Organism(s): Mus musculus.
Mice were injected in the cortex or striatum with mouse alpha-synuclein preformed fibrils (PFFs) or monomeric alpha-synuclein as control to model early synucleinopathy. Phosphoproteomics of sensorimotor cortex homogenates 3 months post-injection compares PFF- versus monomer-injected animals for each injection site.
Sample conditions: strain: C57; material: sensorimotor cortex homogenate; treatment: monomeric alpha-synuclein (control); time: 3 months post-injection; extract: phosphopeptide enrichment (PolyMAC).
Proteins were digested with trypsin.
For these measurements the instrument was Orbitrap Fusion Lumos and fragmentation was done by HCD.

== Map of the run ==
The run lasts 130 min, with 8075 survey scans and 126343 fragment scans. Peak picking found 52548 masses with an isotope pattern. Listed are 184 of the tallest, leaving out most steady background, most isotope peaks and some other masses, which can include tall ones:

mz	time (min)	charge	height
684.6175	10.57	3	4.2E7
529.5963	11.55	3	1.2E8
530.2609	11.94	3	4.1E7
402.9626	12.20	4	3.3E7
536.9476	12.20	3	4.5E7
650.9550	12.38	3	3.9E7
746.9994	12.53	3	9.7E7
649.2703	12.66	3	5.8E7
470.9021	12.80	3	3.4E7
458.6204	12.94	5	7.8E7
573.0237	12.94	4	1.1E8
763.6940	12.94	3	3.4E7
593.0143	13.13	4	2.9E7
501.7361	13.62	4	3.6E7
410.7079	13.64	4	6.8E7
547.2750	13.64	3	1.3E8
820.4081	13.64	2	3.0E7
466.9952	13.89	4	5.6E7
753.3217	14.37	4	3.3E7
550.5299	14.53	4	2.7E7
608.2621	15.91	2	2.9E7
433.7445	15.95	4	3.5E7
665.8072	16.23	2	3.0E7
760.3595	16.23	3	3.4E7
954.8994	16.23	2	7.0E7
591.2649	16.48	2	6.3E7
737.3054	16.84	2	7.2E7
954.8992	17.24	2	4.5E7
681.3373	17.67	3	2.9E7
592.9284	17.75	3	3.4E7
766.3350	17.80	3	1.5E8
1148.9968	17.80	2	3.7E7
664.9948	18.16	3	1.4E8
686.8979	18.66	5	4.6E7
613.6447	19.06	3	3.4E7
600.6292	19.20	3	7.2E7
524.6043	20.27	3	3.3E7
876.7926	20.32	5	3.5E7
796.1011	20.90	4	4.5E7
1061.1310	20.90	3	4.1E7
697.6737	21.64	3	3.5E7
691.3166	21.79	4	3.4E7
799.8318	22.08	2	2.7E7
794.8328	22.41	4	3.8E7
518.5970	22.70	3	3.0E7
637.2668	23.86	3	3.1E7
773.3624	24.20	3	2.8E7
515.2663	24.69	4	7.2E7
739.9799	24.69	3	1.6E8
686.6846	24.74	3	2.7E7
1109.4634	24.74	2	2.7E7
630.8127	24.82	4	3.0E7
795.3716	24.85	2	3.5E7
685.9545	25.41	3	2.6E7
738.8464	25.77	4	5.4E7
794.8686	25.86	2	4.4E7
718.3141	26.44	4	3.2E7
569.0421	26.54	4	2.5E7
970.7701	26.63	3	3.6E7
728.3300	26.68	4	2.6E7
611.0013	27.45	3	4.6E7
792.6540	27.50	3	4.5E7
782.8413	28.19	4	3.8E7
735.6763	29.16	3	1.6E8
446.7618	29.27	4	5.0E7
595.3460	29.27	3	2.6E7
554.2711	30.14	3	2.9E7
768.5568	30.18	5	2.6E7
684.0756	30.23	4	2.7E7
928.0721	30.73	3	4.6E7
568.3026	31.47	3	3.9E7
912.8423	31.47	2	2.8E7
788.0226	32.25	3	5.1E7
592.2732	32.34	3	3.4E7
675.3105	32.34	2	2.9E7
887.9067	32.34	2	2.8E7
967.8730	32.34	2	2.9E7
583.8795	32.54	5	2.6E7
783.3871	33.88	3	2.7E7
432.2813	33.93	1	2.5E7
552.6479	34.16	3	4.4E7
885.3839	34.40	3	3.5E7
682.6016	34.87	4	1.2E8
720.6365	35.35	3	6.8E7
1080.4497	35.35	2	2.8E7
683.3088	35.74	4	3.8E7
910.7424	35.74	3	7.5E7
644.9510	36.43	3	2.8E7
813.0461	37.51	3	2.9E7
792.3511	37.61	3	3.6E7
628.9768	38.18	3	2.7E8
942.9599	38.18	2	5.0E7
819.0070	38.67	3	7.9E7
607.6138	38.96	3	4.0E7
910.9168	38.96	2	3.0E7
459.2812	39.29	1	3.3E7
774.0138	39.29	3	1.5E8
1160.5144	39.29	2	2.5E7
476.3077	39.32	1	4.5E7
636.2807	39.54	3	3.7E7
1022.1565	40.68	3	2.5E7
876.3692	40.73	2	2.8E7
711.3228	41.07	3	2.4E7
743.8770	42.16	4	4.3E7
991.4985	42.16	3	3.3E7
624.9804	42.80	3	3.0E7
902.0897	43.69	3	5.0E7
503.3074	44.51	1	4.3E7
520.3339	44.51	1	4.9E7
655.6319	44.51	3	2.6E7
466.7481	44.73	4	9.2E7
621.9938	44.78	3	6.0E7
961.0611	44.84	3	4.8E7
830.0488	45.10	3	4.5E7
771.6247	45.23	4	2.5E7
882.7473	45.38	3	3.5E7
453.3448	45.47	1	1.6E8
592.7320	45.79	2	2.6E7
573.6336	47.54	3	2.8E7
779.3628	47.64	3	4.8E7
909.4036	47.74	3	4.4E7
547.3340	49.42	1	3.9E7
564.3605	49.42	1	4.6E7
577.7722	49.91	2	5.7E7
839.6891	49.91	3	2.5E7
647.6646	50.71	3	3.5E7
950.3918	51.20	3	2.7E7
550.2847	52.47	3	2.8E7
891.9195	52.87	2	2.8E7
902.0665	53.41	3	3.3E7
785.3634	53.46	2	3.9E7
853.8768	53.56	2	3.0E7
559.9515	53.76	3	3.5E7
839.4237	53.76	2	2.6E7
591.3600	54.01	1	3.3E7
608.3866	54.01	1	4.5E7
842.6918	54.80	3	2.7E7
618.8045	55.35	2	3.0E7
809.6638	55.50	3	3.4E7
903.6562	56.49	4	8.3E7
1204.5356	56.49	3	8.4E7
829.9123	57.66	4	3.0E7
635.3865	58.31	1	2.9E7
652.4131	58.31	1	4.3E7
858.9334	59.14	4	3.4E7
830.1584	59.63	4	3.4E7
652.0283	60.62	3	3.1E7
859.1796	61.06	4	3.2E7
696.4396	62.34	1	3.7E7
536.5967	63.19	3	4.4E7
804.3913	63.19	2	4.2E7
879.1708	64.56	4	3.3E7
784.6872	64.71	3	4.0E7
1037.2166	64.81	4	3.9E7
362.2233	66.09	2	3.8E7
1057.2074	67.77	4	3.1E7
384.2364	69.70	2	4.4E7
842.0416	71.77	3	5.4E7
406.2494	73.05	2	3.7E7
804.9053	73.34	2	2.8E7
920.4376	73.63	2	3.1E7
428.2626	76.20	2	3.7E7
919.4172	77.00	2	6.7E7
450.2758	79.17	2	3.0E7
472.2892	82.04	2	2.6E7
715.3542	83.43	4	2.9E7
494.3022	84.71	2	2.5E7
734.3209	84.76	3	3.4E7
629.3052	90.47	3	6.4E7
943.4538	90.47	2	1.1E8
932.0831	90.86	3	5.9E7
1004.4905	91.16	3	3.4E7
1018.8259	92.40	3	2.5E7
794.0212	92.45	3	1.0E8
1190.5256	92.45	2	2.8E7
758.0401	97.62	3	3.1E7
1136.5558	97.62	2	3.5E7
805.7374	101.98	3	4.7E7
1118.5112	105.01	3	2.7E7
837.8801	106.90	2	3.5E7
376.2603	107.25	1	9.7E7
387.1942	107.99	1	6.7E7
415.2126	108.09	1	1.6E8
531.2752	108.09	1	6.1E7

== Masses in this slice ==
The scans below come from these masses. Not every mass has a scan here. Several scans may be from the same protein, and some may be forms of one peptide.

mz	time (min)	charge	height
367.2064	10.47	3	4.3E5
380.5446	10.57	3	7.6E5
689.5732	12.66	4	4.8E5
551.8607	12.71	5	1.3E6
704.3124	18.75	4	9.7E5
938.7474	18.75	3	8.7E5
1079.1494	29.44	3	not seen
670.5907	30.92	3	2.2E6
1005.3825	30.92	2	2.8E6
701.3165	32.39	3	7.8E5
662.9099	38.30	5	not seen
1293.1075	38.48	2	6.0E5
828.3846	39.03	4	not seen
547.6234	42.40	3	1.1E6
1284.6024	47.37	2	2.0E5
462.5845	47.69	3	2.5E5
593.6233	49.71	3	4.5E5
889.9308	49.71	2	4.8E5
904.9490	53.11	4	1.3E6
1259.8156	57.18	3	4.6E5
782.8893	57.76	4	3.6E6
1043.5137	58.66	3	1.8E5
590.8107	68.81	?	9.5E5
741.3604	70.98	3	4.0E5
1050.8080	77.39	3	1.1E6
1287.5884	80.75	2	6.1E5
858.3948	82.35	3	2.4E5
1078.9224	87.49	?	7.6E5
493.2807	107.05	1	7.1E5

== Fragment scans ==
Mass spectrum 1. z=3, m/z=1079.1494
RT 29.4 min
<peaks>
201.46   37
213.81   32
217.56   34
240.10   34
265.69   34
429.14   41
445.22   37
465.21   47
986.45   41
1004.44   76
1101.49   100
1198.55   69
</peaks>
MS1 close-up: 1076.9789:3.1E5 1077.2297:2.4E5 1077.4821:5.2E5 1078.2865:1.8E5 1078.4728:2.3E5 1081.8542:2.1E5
Top hit: [Gln->pyro-Glu]-QQSQPTKESS[Phospho]PPREEAPPPPPPTEDSC[Carbamidomethyl]AK 30%; or [Gln->pyro-Glu]-QQSQPTKES[Phospho]SPPREEAPPPPPPTEDSC[Carbamidomethyl]AK 10%; or [Gln->pyro-Glu]-QQS[Phospho]QPTKESSPPREEAPPPPPPTEDSC[Carbamidomethyl]AK 10%; or [Gln->pyro-Glu]-QQSQPT[Phospho]KESSPPREEAPPPPPPTEDSC[Carbamidomethyl]AK 5%
The site of the modification is ambiguous.
Source protein: DNA-binding protein SATB2 (Satb2, Q8VI24), if the peptide is right
Fragment matches for the leading candidate: b(2) 240.10; y(4) 465.21; y(9) 1004.44; y(10) 1101.49; y(11) 1198.55

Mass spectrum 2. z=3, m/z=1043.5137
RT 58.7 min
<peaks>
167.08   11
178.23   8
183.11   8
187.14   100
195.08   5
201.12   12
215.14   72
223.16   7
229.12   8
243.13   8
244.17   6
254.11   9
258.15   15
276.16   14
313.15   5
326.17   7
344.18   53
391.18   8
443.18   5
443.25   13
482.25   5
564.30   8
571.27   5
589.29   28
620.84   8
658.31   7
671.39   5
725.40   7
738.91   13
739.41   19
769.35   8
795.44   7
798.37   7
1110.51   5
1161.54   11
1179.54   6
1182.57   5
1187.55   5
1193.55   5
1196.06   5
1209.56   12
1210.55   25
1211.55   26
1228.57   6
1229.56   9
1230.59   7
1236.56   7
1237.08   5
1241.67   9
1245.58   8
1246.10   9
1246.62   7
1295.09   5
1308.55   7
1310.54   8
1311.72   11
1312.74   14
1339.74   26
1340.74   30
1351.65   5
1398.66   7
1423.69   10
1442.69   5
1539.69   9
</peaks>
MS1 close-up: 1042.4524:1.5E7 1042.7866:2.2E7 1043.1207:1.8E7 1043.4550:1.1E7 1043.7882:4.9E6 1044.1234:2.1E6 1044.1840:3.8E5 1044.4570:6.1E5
Top hit: VSIQSRPGSSQLVHIPEETQENISTS[Phospho]PK 50%; or VSIQSRPGSSQLVHIPEETQENIS[Phospho]TSPK 20%; or VSIQSRPGSSQLVHIPEETQENIST[Phospho]SPK 10%; or VSIQSRPGSSQLVHIPEET[Phospho]QENISTSPK 10%
The site of the modification is ambiguous.
Source protein: Phospholipid phosphatase-related protein type 4 (Plppr4, Q7TME0)
Fragment matches for the leading candidate: y(2) 244.17; b(11) 2+ 564.30; b(12) 2+ 620.84; b(6) 671.39; b(14) 2+ 738.91; b(14) 2+ iso1 739.41; b(15) 2+ 795.44; y(22) 2+ 1229.56; b(13) 1339.74; b(13) iso1 1340.74

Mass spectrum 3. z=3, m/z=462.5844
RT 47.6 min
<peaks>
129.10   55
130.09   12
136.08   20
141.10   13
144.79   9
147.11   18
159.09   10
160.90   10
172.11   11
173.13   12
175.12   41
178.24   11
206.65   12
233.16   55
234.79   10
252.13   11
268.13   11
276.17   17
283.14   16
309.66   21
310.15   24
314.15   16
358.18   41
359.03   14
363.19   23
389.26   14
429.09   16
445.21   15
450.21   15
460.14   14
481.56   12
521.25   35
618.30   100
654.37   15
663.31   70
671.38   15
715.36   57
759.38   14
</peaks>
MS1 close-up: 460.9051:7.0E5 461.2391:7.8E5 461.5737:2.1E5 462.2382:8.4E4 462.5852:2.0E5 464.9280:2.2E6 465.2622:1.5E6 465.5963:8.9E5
Top hit: FKLPGQPPASMGR 99%
Source protein: Rab GDP dissociation inhibitor beta (Gdi2, Q61598)
Fragment matches: y(1) 175.12; b(2) 276.17; PGQ internal 283.14; y(6) 2+ 309.66; y(7) 2+ 358.18; y(3) 363.19; b(3) 389.26; y(4) 450.21; y(5) 521.25; y(6) 618.30; b(6)-NH3 654.37; b(6) 671.38; y(7) 715.36

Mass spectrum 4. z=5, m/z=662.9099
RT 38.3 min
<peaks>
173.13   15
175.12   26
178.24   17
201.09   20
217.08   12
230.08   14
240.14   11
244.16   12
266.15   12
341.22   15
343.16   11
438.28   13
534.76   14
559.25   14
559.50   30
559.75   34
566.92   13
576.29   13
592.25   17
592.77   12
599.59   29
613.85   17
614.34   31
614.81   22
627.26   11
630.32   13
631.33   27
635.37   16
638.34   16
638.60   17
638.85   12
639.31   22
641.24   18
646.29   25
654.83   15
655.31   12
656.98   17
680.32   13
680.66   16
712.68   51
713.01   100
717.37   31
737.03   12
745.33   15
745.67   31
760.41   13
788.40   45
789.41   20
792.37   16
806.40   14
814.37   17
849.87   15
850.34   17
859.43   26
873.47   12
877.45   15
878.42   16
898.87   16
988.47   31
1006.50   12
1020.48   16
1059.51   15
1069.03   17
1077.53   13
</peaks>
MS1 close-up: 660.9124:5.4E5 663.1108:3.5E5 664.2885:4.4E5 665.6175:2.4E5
Top hit: ESPRPPAAAEAPAGS[Phospho]DGEDGGRRDFVEAPPPK 90%
Source protein: La-related protein 1 (Larp1, Q6ZQ58)
Fragment matches: b(2) 217.08; DGG internal 230.08; y(2) 244.16; PPA internal 266.15; y(3) 341.22; AAAE internal 343.16; y(4) 438.28; y(16) 3+ 576.29; b(13)-NH3 2+ 614.81; y(6) 638.34; b(7)-H2O 717.37; y(21) 3+ 745.33; b(8)-H2O 788.40; b(8) 806.40; b(9)-H2O 859.43; b(9) 877.45; b(10)-H2O 988.47; b(10) 1006.50; b(11)-H2O 1059.51; b(11) 1077.53

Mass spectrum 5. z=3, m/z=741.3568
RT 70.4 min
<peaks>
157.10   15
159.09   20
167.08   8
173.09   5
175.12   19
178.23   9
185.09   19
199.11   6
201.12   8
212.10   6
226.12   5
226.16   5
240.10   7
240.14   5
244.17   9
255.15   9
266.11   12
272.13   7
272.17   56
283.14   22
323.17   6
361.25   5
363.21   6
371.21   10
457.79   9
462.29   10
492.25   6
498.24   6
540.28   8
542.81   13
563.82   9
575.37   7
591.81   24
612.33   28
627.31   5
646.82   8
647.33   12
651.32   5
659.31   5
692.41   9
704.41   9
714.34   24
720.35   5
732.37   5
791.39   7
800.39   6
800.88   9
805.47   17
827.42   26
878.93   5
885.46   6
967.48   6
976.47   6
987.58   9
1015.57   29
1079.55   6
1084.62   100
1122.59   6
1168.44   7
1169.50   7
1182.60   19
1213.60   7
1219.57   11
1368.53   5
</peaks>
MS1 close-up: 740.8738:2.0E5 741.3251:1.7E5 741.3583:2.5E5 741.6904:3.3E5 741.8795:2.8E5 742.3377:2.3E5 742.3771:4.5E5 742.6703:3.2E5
Top hit: SPSPTFSWLPNKTS[Phospho]PPSSPK 70%; or SPSPTFSWLPNKT[Phospho]SPPSSPK 15%
The site of the modification is ambiguous.
Source protein: Choline-phosphate cytidylyltransferase B (Pcyt1b, Q811Q9)
Fragment matches for the leading candidate: a(2) 157.10; imm W 159.09; b(2)-H2O 167.08; b(2) 185.09; y(2)-H2O 226.16; y(2) 244.17; b(3) 272.13; y(6) 612.33; y(11) 1219.57

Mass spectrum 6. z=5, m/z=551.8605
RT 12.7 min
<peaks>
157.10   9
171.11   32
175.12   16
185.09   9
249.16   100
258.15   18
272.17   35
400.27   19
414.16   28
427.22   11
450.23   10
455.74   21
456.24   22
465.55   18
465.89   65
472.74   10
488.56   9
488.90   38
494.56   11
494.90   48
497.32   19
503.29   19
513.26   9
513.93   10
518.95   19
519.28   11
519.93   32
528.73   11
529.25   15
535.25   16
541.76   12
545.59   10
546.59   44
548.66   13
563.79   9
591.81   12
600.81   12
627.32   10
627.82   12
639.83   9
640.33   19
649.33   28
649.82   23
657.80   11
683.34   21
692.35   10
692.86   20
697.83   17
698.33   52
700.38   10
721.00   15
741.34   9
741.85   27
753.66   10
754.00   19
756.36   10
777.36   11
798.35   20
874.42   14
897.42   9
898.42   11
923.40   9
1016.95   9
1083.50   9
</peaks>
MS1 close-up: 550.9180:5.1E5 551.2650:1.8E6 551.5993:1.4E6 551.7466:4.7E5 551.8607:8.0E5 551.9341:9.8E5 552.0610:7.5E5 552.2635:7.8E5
Top hit: KGASREPGEEADKPS[Phospho]PEPGSGDPKPR 40%; or KGAS[Phospho]REPGEEADKPSPEPGSGDPKPR 15%
The site of the modification is ambiguous.
Source protein: Opioid growth factor receptor-like protein 1 (Ogfrl1, Q8VE52), if the peptide is right
Fragment matches for the leading candidate: y(1) 175.12; y(4) 2+ 249.16; y(2) 272.17; y(3) 400.27; PGSGD internal 414.16; y(9) 2+ 455.74; y(4) 497.32; b(22) 3+ 753.66; b(22) 3+ iso1 754.00; b(17)-H3PO4 2+ 874.42; b(17) 2+ 923.40

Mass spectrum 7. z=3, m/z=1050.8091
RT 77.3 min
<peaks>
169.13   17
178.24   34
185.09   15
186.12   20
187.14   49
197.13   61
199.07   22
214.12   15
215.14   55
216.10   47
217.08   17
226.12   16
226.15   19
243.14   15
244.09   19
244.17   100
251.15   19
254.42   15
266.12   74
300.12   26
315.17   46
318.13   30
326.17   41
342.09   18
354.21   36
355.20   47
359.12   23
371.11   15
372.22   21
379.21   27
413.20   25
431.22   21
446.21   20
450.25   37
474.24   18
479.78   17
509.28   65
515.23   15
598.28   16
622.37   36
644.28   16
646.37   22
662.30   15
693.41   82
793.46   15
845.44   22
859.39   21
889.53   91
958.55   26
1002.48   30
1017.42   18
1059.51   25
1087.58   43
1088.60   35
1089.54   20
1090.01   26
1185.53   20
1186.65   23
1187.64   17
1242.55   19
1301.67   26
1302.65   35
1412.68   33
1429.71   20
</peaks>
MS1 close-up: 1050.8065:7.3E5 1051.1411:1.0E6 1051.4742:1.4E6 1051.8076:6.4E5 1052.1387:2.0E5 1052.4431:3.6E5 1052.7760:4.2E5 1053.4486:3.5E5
Top hit: LTESMTNVLEGDSMDQDVES[Phospho]PVAIHQPK 90%
Source protein: G protein-activated inward rectifier potassium channel 2 (Kcnj6, Q0VB45)
Fragment matches: NV-CO internal 186.12; a(2) 187.14; b(2)-H2O 197.13; ES-H2O internal 199.07; NV internal 214.12; b(2) 215.14; TN internal 216.10; ES internal 217.08; QP internal 226.12; y(2)-H2O 226.15; LE internal 243.14; DQ internal 244.09; y(2) 244.17; IH internal 251.15; HQ internal 266.12; TES-H2O internal 300.12; TNV internal 315.17; TES internal 318.13; b(3)-H2O 326.17; y(3)-H2O 354.21; y(3)-NH3 355.20; DQD internal 359.12; y(3) 372.22; IHQ internal 379.21; b(4)-H2O 413.20; b(4) 431.22; MTNV internal 446.21; AIHQ internal 450.25; y(9)-H3PO4 2+ 479.78; y(4) 509.28; y(5) 622.37; PVAIHQ internal 646.37; y(6) 693.41; b(8)-NH3 859.39; y(8) 889.53; y(9)-H3PO4 958.55; y(10)-H3PO4 1087.58; y(11)-H3PO4 1186.65

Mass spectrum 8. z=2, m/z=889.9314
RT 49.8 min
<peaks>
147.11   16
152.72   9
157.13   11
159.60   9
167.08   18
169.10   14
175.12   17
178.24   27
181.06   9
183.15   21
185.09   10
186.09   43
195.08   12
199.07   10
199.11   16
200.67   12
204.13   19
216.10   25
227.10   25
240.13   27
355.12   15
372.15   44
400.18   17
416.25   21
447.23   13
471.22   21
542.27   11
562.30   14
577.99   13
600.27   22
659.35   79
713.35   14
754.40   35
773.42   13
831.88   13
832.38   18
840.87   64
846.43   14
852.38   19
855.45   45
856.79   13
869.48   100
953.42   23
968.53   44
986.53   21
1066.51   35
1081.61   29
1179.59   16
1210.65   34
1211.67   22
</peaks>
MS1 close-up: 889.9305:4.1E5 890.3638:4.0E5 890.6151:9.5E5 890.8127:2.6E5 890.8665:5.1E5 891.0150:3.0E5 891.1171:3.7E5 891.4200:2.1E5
Top hit: ANADVEIITPRS[Phospho]PMGK 99%
Source protein: Phospholipid phosphatase-related protein type 4 (Plppr4, Q7TME0)
Fragment matches: y(1) 147.11; b(2) 186.09; y(2) 204.13; b(4)-NH3 355.12; b(4) 372.15; b(5) 471.22; b(6) 600.27; b(7) 713.35; y(7)-H3PO4 754.40; y(7) 852.38; y(8)-H3PO4 855.45; y(8) 953.42; y(9)-H3PO4 968.53; y(9) 1066.51; y(10)-H3PO4 1081.61; y(10) 1179.59; y(11)-H3PO4 1210.65

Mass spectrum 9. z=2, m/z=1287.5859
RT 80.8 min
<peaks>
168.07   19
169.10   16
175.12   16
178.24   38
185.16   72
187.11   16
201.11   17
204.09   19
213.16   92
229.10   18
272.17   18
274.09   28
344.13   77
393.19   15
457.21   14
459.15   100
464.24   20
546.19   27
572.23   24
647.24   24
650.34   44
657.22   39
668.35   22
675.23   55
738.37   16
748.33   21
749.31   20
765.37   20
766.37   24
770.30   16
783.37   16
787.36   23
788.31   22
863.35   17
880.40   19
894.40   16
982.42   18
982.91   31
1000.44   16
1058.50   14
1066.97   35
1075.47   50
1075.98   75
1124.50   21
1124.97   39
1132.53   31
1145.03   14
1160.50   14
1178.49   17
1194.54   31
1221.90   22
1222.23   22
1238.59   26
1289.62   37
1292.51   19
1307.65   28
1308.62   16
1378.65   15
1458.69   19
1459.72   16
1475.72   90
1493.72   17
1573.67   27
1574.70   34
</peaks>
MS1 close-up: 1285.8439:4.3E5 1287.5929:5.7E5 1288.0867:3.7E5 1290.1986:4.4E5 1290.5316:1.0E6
Top hit: LVLPMDDSEPALNSLDDTRHS[Phospho]PA via the M+1 peak 85%; or LVLPMDDSEPALNSLDDT[Phospho]RHSPA via the M+1 peak 10%
The site of the modification is ambiguous.
Source protein: Sodium/hydrogen exchanger 6 (Slc9a6, A1L3P4)
Fragment matches for the leading candidate: y(2)-H2O 169.10; a(2) 185.16; y(2) 187.11; b(2) 213.16; PMD internal 344.13; y(4)-H3PO4 393.19; LPMD internal 457.21; PMDD internal 459.15; PMDDS internal 546.19; y(6)-H3PO4 650.34; PMDDSE internal 675.23; y(14)-H3PO4 2+ 738.37; y(6) 748.33; y(7)-H3PO4 765.37; b(7)-H2O 766.37; y(14) 2+ 787.36; y(7) 863.35; y(8)-H3PO4 880.40; y(20)-H3PO4 2+ 1075.47; y(20)-H3PO4 2+ iso1 1075.98; b(21)-H3PO4 2+ 1145.03; y(10) 1178.49; y(11)-H3PO4 1194.54; y(11) 1292.51; y(12)-H3PO4 1307.65; b(13)-NH3 1378.65; y(14)-H3PO4 1475.72; y(14) 1573.67

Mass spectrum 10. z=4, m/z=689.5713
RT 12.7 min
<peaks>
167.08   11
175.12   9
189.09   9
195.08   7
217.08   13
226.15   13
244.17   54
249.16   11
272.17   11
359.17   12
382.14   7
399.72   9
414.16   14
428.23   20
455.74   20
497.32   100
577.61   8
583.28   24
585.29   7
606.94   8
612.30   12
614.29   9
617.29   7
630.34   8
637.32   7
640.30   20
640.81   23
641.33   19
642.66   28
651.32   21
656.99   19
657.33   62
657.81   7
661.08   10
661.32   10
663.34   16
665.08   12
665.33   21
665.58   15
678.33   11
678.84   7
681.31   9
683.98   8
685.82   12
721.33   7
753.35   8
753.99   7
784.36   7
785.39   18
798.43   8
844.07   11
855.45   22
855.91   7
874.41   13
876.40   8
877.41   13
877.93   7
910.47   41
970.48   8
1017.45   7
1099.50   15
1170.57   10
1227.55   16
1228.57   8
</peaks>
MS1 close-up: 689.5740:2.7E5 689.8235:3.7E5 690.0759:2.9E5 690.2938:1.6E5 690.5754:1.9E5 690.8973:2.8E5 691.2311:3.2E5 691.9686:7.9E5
Top hit: KGASREPGEEADKPS[Phospho]PEPGSGDPKPR 90%
Source protein: Opioid growth factor receptor-like protein 1 (Ogfrl1, Q8VE52)
Fragment matches: y(1) 175.12; y(4) 2+ 249.16; y(2) 272.17; PGSGD internal 414.16; y(9) 2+ 455.74; y(4) 497.32; b(6)-NH3 612.30; b(12) 2+ 614.29; precursor-H3PO4 4+ 665.08; precursor-H3PO4 4+ iso1 665.33; precursor-H3PO4 4+ iso2 665.58; b(13) 2+ 678.33; b(17)-H3PO4 2+ 874.41; y(25) 3+ 876.40; y(9) 910.47; b(12) 1227.55

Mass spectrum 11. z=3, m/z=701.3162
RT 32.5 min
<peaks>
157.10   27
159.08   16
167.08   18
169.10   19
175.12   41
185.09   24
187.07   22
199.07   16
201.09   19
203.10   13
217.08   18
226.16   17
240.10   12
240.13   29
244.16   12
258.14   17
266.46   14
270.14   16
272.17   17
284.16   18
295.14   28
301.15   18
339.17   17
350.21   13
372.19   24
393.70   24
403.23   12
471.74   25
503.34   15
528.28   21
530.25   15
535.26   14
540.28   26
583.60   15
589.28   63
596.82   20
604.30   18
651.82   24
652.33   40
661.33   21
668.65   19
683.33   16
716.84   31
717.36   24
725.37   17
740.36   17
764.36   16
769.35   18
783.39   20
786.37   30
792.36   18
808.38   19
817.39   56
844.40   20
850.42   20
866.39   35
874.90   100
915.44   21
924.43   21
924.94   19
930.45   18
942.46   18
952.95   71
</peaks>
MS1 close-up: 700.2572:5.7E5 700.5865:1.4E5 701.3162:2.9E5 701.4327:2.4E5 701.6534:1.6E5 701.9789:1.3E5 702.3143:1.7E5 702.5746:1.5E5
Top hit: VGVDS[Phospho]DQEHLGVPDNERR 99%
Source protein: Sodium/hydrogen exchanger 6 (Slc9a6, A1L3P4)
Fragment matches: b(2) 157.10; y(1) 175.12; y(6) 2+ 393.70; y(8) 2+ 471.74; y(9) 2+ 528.28; y(10) 2+ 596.82; y(11)-H2O 2+ 652.33; y(11) 2+ 661.33; precursor-H3PO4 3+ 668.65; y(12)-NH3 2+ 716.84; y(12) 2+ 725.37; y(6)-NH3 769.35; y(6) 786.37; y(14)-H3PO4 2+ 817.39; y(14) 2+ 866.39; y(15)-H3PO4 2+ 874.90; b(17)-H3PO4 2+ 915.44; y(16)-H3PO4 2+ 924.43; y(17)-H3PO4 2+ 952.95

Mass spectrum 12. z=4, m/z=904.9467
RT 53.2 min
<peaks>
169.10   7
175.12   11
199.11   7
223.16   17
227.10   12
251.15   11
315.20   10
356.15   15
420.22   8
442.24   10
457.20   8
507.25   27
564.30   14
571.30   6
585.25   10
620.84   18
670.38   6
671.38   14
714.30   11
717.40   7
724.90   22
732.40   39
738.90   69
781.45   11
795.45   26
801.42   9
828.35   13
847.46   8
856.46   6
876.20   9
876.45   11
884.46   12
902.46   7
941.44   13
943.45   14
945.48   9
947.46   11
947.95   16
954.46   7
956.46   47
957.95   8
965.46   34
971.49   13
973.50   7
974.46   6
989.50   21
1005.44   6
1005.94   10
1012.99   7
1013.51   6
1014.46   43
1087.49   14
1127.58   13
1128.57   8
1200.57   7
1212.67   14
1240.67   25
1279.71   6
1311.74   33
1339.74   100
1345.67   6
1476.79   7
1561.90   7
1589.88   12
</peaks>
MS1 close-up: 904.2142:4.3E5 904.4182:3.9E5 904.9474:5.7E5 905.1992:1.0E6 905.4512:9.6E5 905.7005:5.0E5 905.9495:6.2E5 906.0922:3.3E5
Top hit: VSIQSRPGSSQLVHIPEETQENISTS[Phospho]PKSSSAR 85%
Source protein: Phospholipid phosphatase-related protein type 4 (Plppr4, Q7TME0)
Fragment matches: b(2)-H2O 169.10; y(1) 175.12; PE-CO internal 199.11; HI-CO internal 223.16; PE internal 227.10; HI internal 251.15; PEE internal 356.15; y(4) 420.22; PEET internal 457.20; y(5) 507.25; b(11) 2+ 564.30; PEETQ internal 585.25; b(12) 2+ 620.84; b(13) 2+ 670.38; b(6) 671.38; PEETQE internal 714.30; y(7) 732.40; b(14) 2+ 738.90; b(15) 2+ 795.45; y(8)-H3PO4 801.42; y(9)-H3PO4 902.46; y(18)-H3PO4 2+ 965.46; y(10)-H3PO4 989.50; y(18)-H2O 2+ 1005.44; y(18)-NH3 2+ 1005.94; y(18) 2+ 1014.46; y(10) 1087.49; b(11) 1127.58; y(11) 1200.57; a(12) 1212.67; b(12) 1240.67; a(13) 1311.74; b(13) 1339.74; y(13)-H3PO4 1345.67; b(14) 1476.79; a(15) 1561.90; b(15) 1589.88

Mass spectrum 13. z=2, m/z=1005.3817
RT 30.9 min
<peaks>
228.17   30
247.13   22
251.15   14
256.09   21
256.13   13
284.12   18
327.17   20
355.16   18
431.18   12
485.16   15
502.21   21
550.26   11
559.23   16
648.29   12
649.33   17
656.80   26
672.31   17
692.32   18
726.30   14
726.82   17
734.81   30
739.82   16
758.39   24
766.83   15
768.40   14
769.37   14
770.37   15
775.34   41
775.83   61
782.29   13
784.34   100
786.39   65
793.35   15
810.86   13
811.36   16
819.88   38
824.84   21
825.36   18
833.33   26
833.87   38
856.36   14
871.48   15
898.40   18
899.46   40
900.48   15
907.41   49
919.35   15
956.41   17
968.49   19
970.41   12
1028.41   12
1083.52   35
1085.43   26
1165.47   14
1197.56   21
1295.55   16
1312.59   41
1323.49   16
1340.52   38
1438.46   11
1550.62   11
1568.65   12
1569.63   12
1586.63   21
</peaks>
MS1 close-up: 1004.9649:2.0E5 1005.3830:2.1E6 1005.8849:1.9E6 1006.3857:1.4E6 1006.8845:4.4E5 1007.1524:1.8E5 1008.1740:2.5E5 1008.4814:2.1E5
Top hit: VKGSNYHLS[Phospho]DNDAS[Phospho]DVE 99%
Source protein: Proton myo-inositol cotransporter (Slc2a13, Q3UHK1)
Fragment matches: b(2) 228.17; y(2) 247.13; y(4)-H3PO4 431.18; y(5)-H3PO4 502.21; b(6) 649.33; b(12)-H3PO4 2+ 656.80; b(13)-H3PO4 2+ 692.32; a(7) 758.39; b(7)-NH3 769.37; b(14)-H3PO4 2+ 775.83; b(7) 786.39; b(15)-H3PO4 2+ 833.33; a(8) 871.48; b(8) 899.46; precursor-H3PO4 2+ 956.41; b(9)-H3PO4 968.49; b(10)-H3PO4 1083.52; b(11)-H3PO4 1197.56; b(11) 1295.55; b(12)-H3PO4 1312.59; b(14)-H3PO4 1550.62

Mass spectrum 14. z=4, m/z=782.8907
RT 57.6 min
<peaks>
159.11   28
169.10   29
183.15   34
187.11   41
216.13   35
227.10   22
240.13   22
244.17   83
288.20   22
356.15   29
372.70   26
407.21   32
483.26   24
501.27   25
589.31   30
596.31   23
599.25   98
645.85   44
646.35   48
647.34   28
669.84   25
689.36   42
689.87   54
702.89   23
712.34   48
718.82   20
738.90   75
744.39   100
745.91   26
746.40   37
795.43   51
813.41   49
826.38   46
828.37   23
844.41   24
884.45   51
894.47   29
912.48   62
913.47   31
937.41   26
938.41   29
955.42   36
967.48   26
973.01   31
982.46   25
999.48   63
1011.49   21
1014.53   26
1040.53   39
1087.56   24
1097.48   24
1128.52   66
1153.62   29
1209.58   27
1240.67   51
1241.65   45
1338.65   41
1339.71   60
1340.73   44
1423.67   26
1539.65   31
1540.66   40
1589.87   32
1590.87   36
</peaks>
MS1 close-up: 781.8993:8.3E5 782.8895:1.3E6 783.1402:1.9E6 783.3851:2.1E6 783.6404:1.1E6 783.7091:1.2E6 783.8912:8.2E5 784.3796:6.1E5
Compared with scan 12, the neutral mass is about 488.22 Da lighter. Recurring here: that scan's b(12), b(13), b(14) 2+, b(15) and b(15) 2+. Shifted by that mass: that scan's y(11) to 712.34 (y(6) here).
Top hit: VSIQSRPGSSQLVHIPEETQENISTS[Phospho]PK 80%; or VSIQSRPGSSQLVHIPEETQENIS[Phospho]TSPK 5%
The site of the modification is ambiguous.
Source protein: Phospholipid phosphatase-related protein type 4 (Plppr4, Q7TME0)
Fragment matches for the leading candidate: a(2) 159.11; b(2)-H2O 169.10; b(2) 187.11; y(2) 244.17; PEE internal 356.15; y(5)-H3PO4 501.27; y(5) 599.25; y(6) 712.34; b(14) 2+ 738.90; b(15) 2+ 795.43; y(7) 826.38; b(9)-H2O 894.47; b(9) 912.48; y(8)-H2O 937.41; y(8)-H2O iso1 938.41; y(8) 955.42; b(18) 2+ 973.01; b(19)-H2O 2+ 1014.53; b(20) 2+ 1087.56; b(12) 1240.67; b(13) 1339.71; y(13) 1539.65; y(13) iso1 1540.66; b(15) 1589.87; b(15) iso1 1590.87

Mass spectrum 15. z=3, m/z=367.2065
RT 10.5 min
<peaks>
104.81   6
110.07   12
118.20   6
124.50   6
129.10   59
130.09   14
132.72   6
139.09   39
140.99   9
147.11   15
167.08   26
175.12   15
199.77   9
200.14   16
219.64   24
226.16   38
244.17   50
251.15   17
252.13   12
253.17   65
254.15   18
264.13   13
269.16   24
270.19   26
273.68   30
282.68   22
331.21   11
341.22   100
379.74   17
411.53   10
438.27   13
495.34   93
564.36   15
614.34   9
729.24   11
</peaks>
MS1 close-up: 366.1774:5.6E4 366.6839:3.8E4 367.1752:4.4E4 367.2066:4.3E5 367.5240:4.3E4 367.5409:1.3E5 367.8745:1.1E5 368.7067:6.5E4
Top hit: LRPKS[Phospho]PPPK 99%
Source protein: N(6)-adenosine-methyltransferase non-catalytic subunit METTL14 (Mettl14, Q3UIK4)
Fragment matches: y(1)-H2O 129.10; y(1)-NH3 130.09; y(1) 147.11; b(3)-H2O 2+ 175.12; y(4) 2+ 219.64; y(2)-H2O 226.16; y(2) 244.17; b(2)-NH3 253.17; y(5)-H3PO4 2+ 254.15; b(2) 270.19; b(5)-H3PO4 2+ 282.68; b(6)-H3PO4 2+ 331.21; y(3) 341.22; b(7)-H3PO4 2+ 379.74; y(4) 438.27; b(4) 495.34; b(5)-H3PO4 564.36

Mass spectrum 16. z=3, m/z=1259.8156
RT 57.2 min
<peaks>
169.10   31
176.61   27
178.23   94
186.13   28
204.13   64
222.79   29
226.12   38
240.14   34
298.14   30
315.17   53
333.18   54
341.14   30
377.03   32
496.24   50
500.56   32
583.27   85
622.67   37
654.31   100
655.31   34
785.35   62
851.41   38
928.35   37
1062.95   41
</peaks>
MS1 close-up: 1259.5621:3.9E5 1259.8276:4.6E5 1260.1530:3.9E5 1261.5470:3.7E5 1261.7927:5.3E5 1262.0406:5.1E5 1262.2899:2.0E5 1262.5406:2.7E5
Top hit: VTDC[Carbamidomethyl]GSPEDSGPQDEPSYC[Carbamidomethyl]NSEDS[Phospho]GQLMASYEGK via the M+1 peak 20%; or VTDC[Carbamidomethyl]GS[Phospho]PEDSGPQDEPSYC[Carbamidomethyl]NSEDSGQLMASYEGK via the M+1 peak 15%; or VTDC[Carbamidomethyl]GSPEDSGPQDEPSYC[Carbamidomethyl]NS[Phospho]EDSGQLMASYEGK via the M+1 peak 10%
The site of the modification is ambiguous.
Source protein: Non-lysosomal glucosylceramidase (Gba2, Q69ZF3), if the peptide is right
Fragment matches for the leading candidate: y(2)-H2O 186.13; y(2) 204.13; PQ internal 226.12; b(3)-H2O 298.14; y(3)-H2O 315.17; y(3) 333.18; y(4) 496.24; y(5) 583.27; y(6) 654.31; y(7) 785.35; y(16) 2+ 928.35

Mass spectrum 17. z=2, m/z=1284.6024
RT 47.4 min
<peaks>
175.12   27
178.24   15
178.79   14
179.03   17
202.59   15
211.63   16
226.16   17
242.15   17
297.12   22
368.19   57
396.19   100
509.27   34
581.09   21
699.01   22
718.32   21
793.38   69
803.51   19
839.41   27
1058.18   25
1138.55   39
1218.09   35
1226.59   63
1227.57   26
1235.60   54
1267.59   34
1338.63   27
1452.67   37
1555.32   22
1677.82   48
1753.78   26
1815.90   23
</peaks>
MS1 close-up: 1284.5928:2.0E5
Top hit: [Gln->pyro-Glu]-QQGVLQSS[Phospho]PKNAEGSTVTC[Carbamidomethyl]TGSIR 85%
Source protein: Phospholipid phosphatase-related protein type 4 (Plppr4, Q7TME0)
Fragment matches: y(1) 175.12; PK internal 226.16; LQ internal 242.15; b(3) 297.12; a(4) 368.19; b(4) 396.19; b(5) 509.27; b(8)-H3PO4 793.38; y(16) 2+ 839.41; y(11) 1138.55; precursor-H3PO4 2+ 1235.60; y(12) 1267.59; y(13) 1338.63; y(14) 1452.67; y(16) 1677.82

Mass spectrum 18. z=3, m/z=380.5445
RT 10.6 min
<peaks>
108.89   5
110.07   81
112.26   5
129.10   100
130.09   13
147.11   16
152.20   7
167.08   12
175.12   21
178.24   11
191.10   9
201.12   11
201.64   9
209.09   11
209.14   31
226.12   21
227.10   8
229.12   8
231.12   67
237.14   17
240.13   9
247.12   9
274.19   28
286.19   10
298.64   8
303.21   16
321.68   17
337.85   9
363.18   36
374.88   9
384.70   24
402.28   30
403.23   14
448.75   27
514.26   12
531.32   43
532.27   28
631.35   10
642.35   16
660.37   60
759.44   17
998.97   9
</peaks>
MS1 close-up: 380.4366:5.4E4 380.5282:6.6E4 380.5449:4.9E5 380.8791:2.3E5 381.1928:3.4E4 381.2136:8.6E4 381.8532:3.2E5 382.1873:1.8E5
Top hit: DKHVEEVRK 99%
Source protein: Stathmin (Stmn1, P54227)
Fragment matches: imm H 110.07; y(1)-H2O 129.10; y(1)-NH3 130.09; y(1) 147.11; b(3) 2+ 191.10; VE-CO internal 201.12; y(3) 2+ 201.64; HV-CO internal 209.14; b(2)-H2O 226.12; b(2)-NH3 227.10; VE internal 229.12; HV internal 237.14; y(2)-NH3 286.19; y(2) 303.21; y(5)-H2O 2+ 321.68; b(3)-H2O 363.18; y(3) 402.28; y(7) 2+ 448.75; EEVR internal 514.26; y(4) 531.32; y(5)-H2O 642.35; y(5) 660.37; y(6) 759.44

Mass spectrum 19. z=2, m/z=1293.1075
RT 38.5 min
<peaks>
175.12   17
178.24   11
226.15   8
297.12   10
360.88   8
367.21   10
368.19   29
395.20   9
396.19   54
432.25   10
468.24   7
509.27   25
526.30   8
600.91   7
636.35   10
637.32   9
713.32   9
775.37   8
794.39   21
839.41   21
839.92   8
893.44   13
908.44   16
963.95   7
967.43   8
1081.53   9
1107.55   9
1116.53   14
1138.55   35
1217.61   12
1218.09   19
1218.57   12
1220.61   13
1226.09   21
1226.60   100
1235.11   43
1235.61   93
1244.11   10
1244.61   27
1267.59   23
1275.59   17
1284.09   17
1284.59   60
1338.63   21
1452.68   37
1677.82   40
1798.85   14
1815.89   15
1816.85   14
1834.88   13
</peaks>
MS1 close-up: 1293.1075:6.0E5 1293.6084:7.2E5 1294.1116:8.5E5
Relative to scan 17, the neutral mass is about 17.01 Da heavier. Recurring here: scan 17's y(1), y(11), y(12), y(13), y(14), y(16) and y(16) 2+. Moved by the same mass: scan 17's b(5) to 526.30.
Top hit: QQGVLQSS[Phospho]PKNAEGSTVTC[Carbamidomethyl]TGSIR 80%; or QQGVLQS[Phospho]SPKNAEGSTVTC[Carbamidomethyl]TGSIR 5%
The site of the modification is ambiguous.
Source protein: Phospholipid phosphatase-related protein type 4 (Plppr4, Q7TME0)
Fragment matches for the leading candidate: y(1) 175.12; PK internal 226.15; b(3)-NH3 297.12; b(4)-H2O 395.20; b(4)-NH3 396.19; y(4) 432.25; b(5)-NH3 509.27; b(5) 526.30; b(6)-H2O 636.35; b(6)-NH3 637.32; y(7) 794.39; y(16) 2+ 839.41; y(8) 893.44; y(10) 1081.53; y(11) 1138.55; precursor-H3PO4 2+ 1244.11; precursor-H3PO4 2+ iso1 1244.61; y(12) 1267.59; precursor-H2O 2+ 1284.09; precursor-NH3 2+ 1284.59; y(13) 1338.63; y(14) 1452.68; y(16) 1677.82

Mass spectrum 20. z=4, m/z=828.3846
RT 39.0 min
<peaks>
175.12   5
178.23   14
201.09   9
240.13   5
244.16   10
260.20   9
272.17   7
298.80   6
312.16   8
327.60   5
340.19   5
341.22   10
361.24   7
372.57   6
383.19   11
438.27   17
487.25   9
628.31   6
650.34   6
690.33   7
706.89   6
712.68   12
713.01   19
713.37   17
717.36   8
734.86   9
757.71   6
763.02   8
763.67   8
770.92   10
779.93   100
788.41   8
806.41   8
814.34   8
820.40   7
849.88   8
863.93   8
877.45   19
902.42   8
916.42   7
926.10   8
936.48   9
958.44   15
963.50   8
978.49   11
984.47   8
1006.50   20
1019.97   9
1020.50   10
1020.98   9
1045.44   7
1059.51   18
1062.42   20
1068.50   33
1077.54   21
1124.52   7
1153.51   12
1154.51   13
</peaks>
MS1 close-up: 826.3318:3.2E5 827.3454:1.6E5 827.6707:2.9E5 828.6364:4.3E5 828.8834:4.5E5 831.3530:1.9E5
Same neutral mass as scan 4, at another charge. Shared peaks include that scan's b(8), b(9), b(10), b(11), y(2), y(3) and y(4).
Top hit: ESPRPPAAAEAPAGS[Phospho]DGEDGGRRDFVEAPPPK 90%
Source protein: La-related protein 1 (Larp1, Q6ZQ58)
Fragment matches: PAA internal 240.13; y(2) 244.16; y(3) 341.22; y(4) 438.27; y(13) 2+ 713.37; b(7)-H2O 717.36; b(8)-H2O 788.41; b(8) 806.41; y(16) 2+ 863.93; b(9) 877.45; b(28) 3+ 958.44; y(19)-H3PO4 2+ 984.47; b(10) 1006.50; y(20)-H3PO4 2+ 1019.97; b(11)-H2O 1059.51; y(21)-H3PO4 2+ 1068.50; b(11) 1077.54

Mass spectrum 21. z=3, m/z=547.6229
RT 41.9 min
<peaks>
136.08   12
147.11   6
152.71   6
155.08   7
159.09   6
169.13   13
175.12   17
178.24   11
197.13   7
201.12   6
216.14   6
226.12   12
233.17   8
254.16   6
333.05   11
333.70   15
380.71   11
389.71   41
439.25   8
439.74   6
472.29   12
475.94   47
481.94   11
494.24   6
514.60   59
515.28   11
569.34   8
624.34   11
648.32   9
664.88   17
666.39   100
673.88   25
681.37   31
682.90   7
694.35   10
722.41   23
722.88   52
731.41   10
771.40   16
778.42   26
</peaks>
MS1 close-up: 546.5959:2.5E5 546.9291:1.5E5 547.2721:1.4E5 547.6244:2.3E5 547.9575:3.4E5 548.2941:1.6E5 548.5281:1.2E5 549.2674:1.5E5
Top hit: VPGSLRPST[Phospho]PPPLSR 55%; or VPGSLRPS[Phospho]TPPPLSR 30%; or VPGS[Phospho]LRPSTPPPLSR 10%
The site of the modification is ambiguous.
Source protein: Isoform 3 of Triple functional domain protein (Trio, Q0KL02-3) (or a close relative)
Fragment matches for the leading candidate: PG internal 155.08; a(2) 169.13; y(1) 175.12; b(2) 197.13; SL internal 201.12; RP internal 254.16; y(6) 2+ 333.70; b(9)-H3PO4 2+ 439.25; y(4) 472.29; y(14) 3+ 514.60; y(5) 569.34; y(6) 666.39; y(13)-H3PO4 2+ 673.88; y(12) 2+ 694.35; y(14)-H3PO4 2+ 722.41; y(13) 2+ 722.88; y(14) 2+ 771.40

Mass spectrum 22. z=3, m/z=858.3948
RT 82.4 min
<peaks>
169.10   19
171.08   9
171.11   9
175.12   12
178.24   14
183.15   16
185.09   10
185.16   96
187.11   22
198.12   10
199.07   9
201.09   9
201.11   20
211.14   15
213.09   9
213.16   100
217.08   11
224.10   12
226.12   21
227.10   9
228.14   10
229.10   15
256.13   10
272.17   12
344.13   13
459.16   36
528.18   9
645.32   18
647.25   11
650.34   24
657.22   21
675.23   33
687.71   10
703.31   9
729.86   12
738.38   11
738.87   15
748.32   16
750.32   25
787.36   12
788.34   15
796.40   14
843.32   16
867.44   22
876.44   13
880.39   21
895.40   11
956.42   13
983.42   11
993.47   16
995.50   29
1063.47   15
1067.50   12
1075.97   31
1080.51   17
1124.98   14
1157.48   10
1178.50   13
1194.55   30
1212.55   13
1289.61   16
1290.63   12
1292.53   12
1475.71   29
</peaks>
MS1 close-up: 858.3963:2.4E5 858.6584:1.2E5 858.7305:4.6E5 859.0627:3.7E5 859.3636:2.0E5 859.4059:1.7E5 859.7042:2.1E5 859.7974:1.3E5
Top hit: LVLPMDDSEPALNSLDDTRHS[Phospho]PA 90%; or LVLPMDDSEPALNSLDDT[Phospho]RHSPA 5%
The site of the modification is ambiguous.
Source protein: Sodium/hydrogen exchanger 6 (Slc9a6, A1L3P4)
Fragment matches for the leading candidate: y(2)-H2O 169.10; a(2) 185.16; y(2) 187.11; b(2) 213.16; y(3)-H3PO4 256.13; PMD internal 344.13; PMDD internal 459.16; y(6)-H3PO4 650.34; PMDDSE internal 675.23; y(12) 2+ 703.31; y(14)-H3PO4 2+ 738.38; y(6) 748.32; y(14) 2+ 787.36; y(8)-H3PO4 880.39; y(16) 2+ 895.40; y(9)-H3PO4 993.47; y(10)-H3PO4 1080.51; y(10) 1178.50; y(11)-H3PO4 1194.55; y(11) 1292.53; y(14)-H3PO4 1475.71

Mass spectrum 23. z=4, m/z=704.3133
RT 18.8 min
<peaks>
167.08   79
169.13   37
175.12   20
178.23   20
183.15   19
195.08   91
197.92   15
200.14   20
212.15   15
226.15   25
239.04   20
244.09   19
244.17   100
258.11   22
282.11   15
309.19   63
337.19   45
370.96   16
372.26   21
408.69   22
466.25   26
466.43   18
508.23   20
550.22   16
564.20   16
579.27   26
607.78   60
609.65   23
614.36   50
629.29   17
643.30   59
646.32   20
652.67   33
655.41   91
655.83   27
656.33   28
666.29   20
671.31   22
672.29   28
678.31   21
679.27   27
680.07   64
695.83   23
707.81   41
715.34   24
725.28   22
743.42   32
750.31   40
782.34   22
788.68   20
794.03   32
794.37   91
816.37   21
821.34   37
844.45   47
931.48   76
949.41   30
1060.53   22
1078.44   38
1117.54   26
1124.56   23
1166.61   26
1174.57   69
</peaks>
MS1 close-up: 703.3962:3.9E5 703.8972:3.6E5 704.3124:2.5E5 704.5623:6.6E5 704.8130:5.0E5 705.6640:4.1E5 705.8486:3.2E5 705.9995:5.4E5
Top hit: AS[Phospho]PVPEDHAEAAGAEQGGESTEGNAKPK 99%
Source protein: Opioid growth factor receptor-like protein 1 (Ogfrl1, Q8VE52)
Fragment matches: y(2)-H2O 226.15; b(2) 239.04; GGE internal 244.09; y(2) 244.17; GAE internal 258.11; b(4)-H3PO4 337.19; y(3) 372.26; y(9) 2+ 466.25; b(10)-H3PO4 2+ 508.23; PEDHA internal 550.22; b(12)-H3PO4 2+ 579.27; b(13)-H3PO4 2+ 607.78; y(6) 614.36; b(14)-H3PO4 2+ 643.30; b(7)-H3PO4 678.31; b(15)-H3PO4 2+ 707.81; y(7) 743.42; y(24) 3+ 794.03; y(8) 844.45; y(9) 931.48; y(10) 1060.53; y(11) 1117.54; y(12) 1174.57

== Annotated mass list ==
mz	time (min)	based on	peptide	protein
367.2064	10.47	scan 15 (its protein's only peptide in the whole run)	LRPKS[Phospho]PPPK	Mettl14 (rests on one peptide)
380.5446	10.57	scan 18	DKHVEEVRK	Stmn1
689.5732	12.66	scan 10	KGASREPGEEADKPS[Phospho]PEPGSGDPKPR	Ogfrl1
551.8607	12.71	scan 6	KGASREPGEEADKPS[Phospho]PEPGSGDPKPR (only a guess)	Ogfrl1, if the peptide is right
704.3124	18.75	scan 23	AS[Phospho]PVPEDHAEAAGAEQGGESTEGNAKPK	Ogfrl1
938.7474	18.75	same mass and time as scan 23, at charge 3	AS[Phospho]PVPEDHAEAAGAEQGGESTEGNAKPK	Ogfrl1
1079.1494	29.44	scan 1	[Gln->pyro-Glu]-QQSQPTKESS[Phospho]PPREEAPPPPPPTEDSC[Carbamidomethyl]AK (only a guess)	Satb2, if the peptide is right
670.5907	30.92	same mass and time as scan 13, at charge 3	VKGSNYHLS[Phospho]DNDAS[Phospho]DVE	Slc2a13
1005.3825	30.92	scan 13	VKGSNYHLS[Phospho]DNDAS[Phospho]DVE	Slc2a13
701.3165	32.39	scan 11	VGVDS[Phospho]DQEHLGVPDNERR	Slc9a6
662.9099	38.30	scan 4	ESPRPPAAAEAPAGS[Phospho]DGEDGGRRDFVEAPPPK	Larp1
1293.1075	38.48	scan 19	QQGVLQSS[Phospho]PKNAEGSTVTC[Carbamidomethyl]TGSIR (site uncertain)	Plppr4
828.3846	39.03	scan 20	ESPRPPAAAEAPAGS[Phospho]DGEDGGRRDFVEAPPPK	Larp1
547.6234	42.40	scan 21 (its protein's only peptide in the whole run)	VPGSLRPST[Phospho]PPPLSR (site uncertain)	Trio (or a close relative) (rests on one peptide)
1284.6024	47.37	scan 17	[Gln->pyro-Glu]-QQGVLQSS[Phospho]PKNAEGSTVTC[Carbamidomethyl]TGSIR	Plppr4
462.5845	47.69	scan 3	FKLPGQPPASMGR	Gdi2
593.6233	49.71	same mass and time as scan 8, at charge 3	ANADVEIITPRS[Phospho]PMGK	Plppr4
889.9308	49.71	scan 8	ANADVEIITPRS[Phospho]PMGK	Plppr4
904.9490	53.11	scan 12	VSIQSRPGSSQLVHIPEETQENISTS[Phospho]PKSSSAR	Plppr4
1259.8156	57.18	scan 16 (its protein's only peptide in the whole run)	VTDC[Carbamidomethyl]GSPEDSGPQDEPSYC[Carbamidomethyl]NSEDS[Phospho]GQLMASYEGK via the M+1 peak (only a guess)	Gba2, if the peptide is right (rests on one peptide)
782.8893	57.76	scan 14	VSIQSRPGSSQLVHIPEETQENISTS[Phospho]PK (site uncertain)	Plppr4
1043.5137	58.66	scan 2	VSIQSRPGSSQLVHIPEETQENISTS[Phospho]PK (site uncertain)	Plppr4
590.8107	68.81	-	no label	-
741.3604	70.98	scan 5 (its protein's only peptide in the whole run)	SPSPTFSWLPNKTS[Phospho]PPSSPK (site uncertain)	Pcyt1b (rests on one peptide)
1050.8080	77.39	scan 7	LTESMTNVLEGDSMDQDVES[Phospho]PVAIHQPK	Kcnj6
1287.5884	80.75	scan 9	LVLPMDDSEPALNSLDDTRHS[Phospho]PA via the M+1 peak (site uncertain)	Slc9a6
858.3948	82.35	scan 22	LVLPMDDSEPALNSLDDTRHS[Phospho]PA (site uncertain)	Slc9a6
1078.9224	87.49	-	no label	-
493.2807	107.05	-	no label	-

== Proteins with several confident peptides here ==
- Scans 2, 8, 12, 14, 17 and 19: 4 peptides of Phospholipid phosphatase-related protein type 4 (Plppr4, Q7TME0). These scans cover residues 393-408, 524-556 and 587-610 of its 766 residues.
- Scans 9, 11 and 22: 2 peptides of Sodium/hydrogen exchanger 6 (Slc9a6, A1L3P4). These scans cover residues 541-558 and 680-702 of its 702 residues.
- Scans 10 and 23: 2 peptides of Opioid growth factor receptor-like protein 1 (Ogfrl1, Q8VE52). These scans cover residues 64-91 and 368-393 of its 464 residues. Scan 6 may belong here too.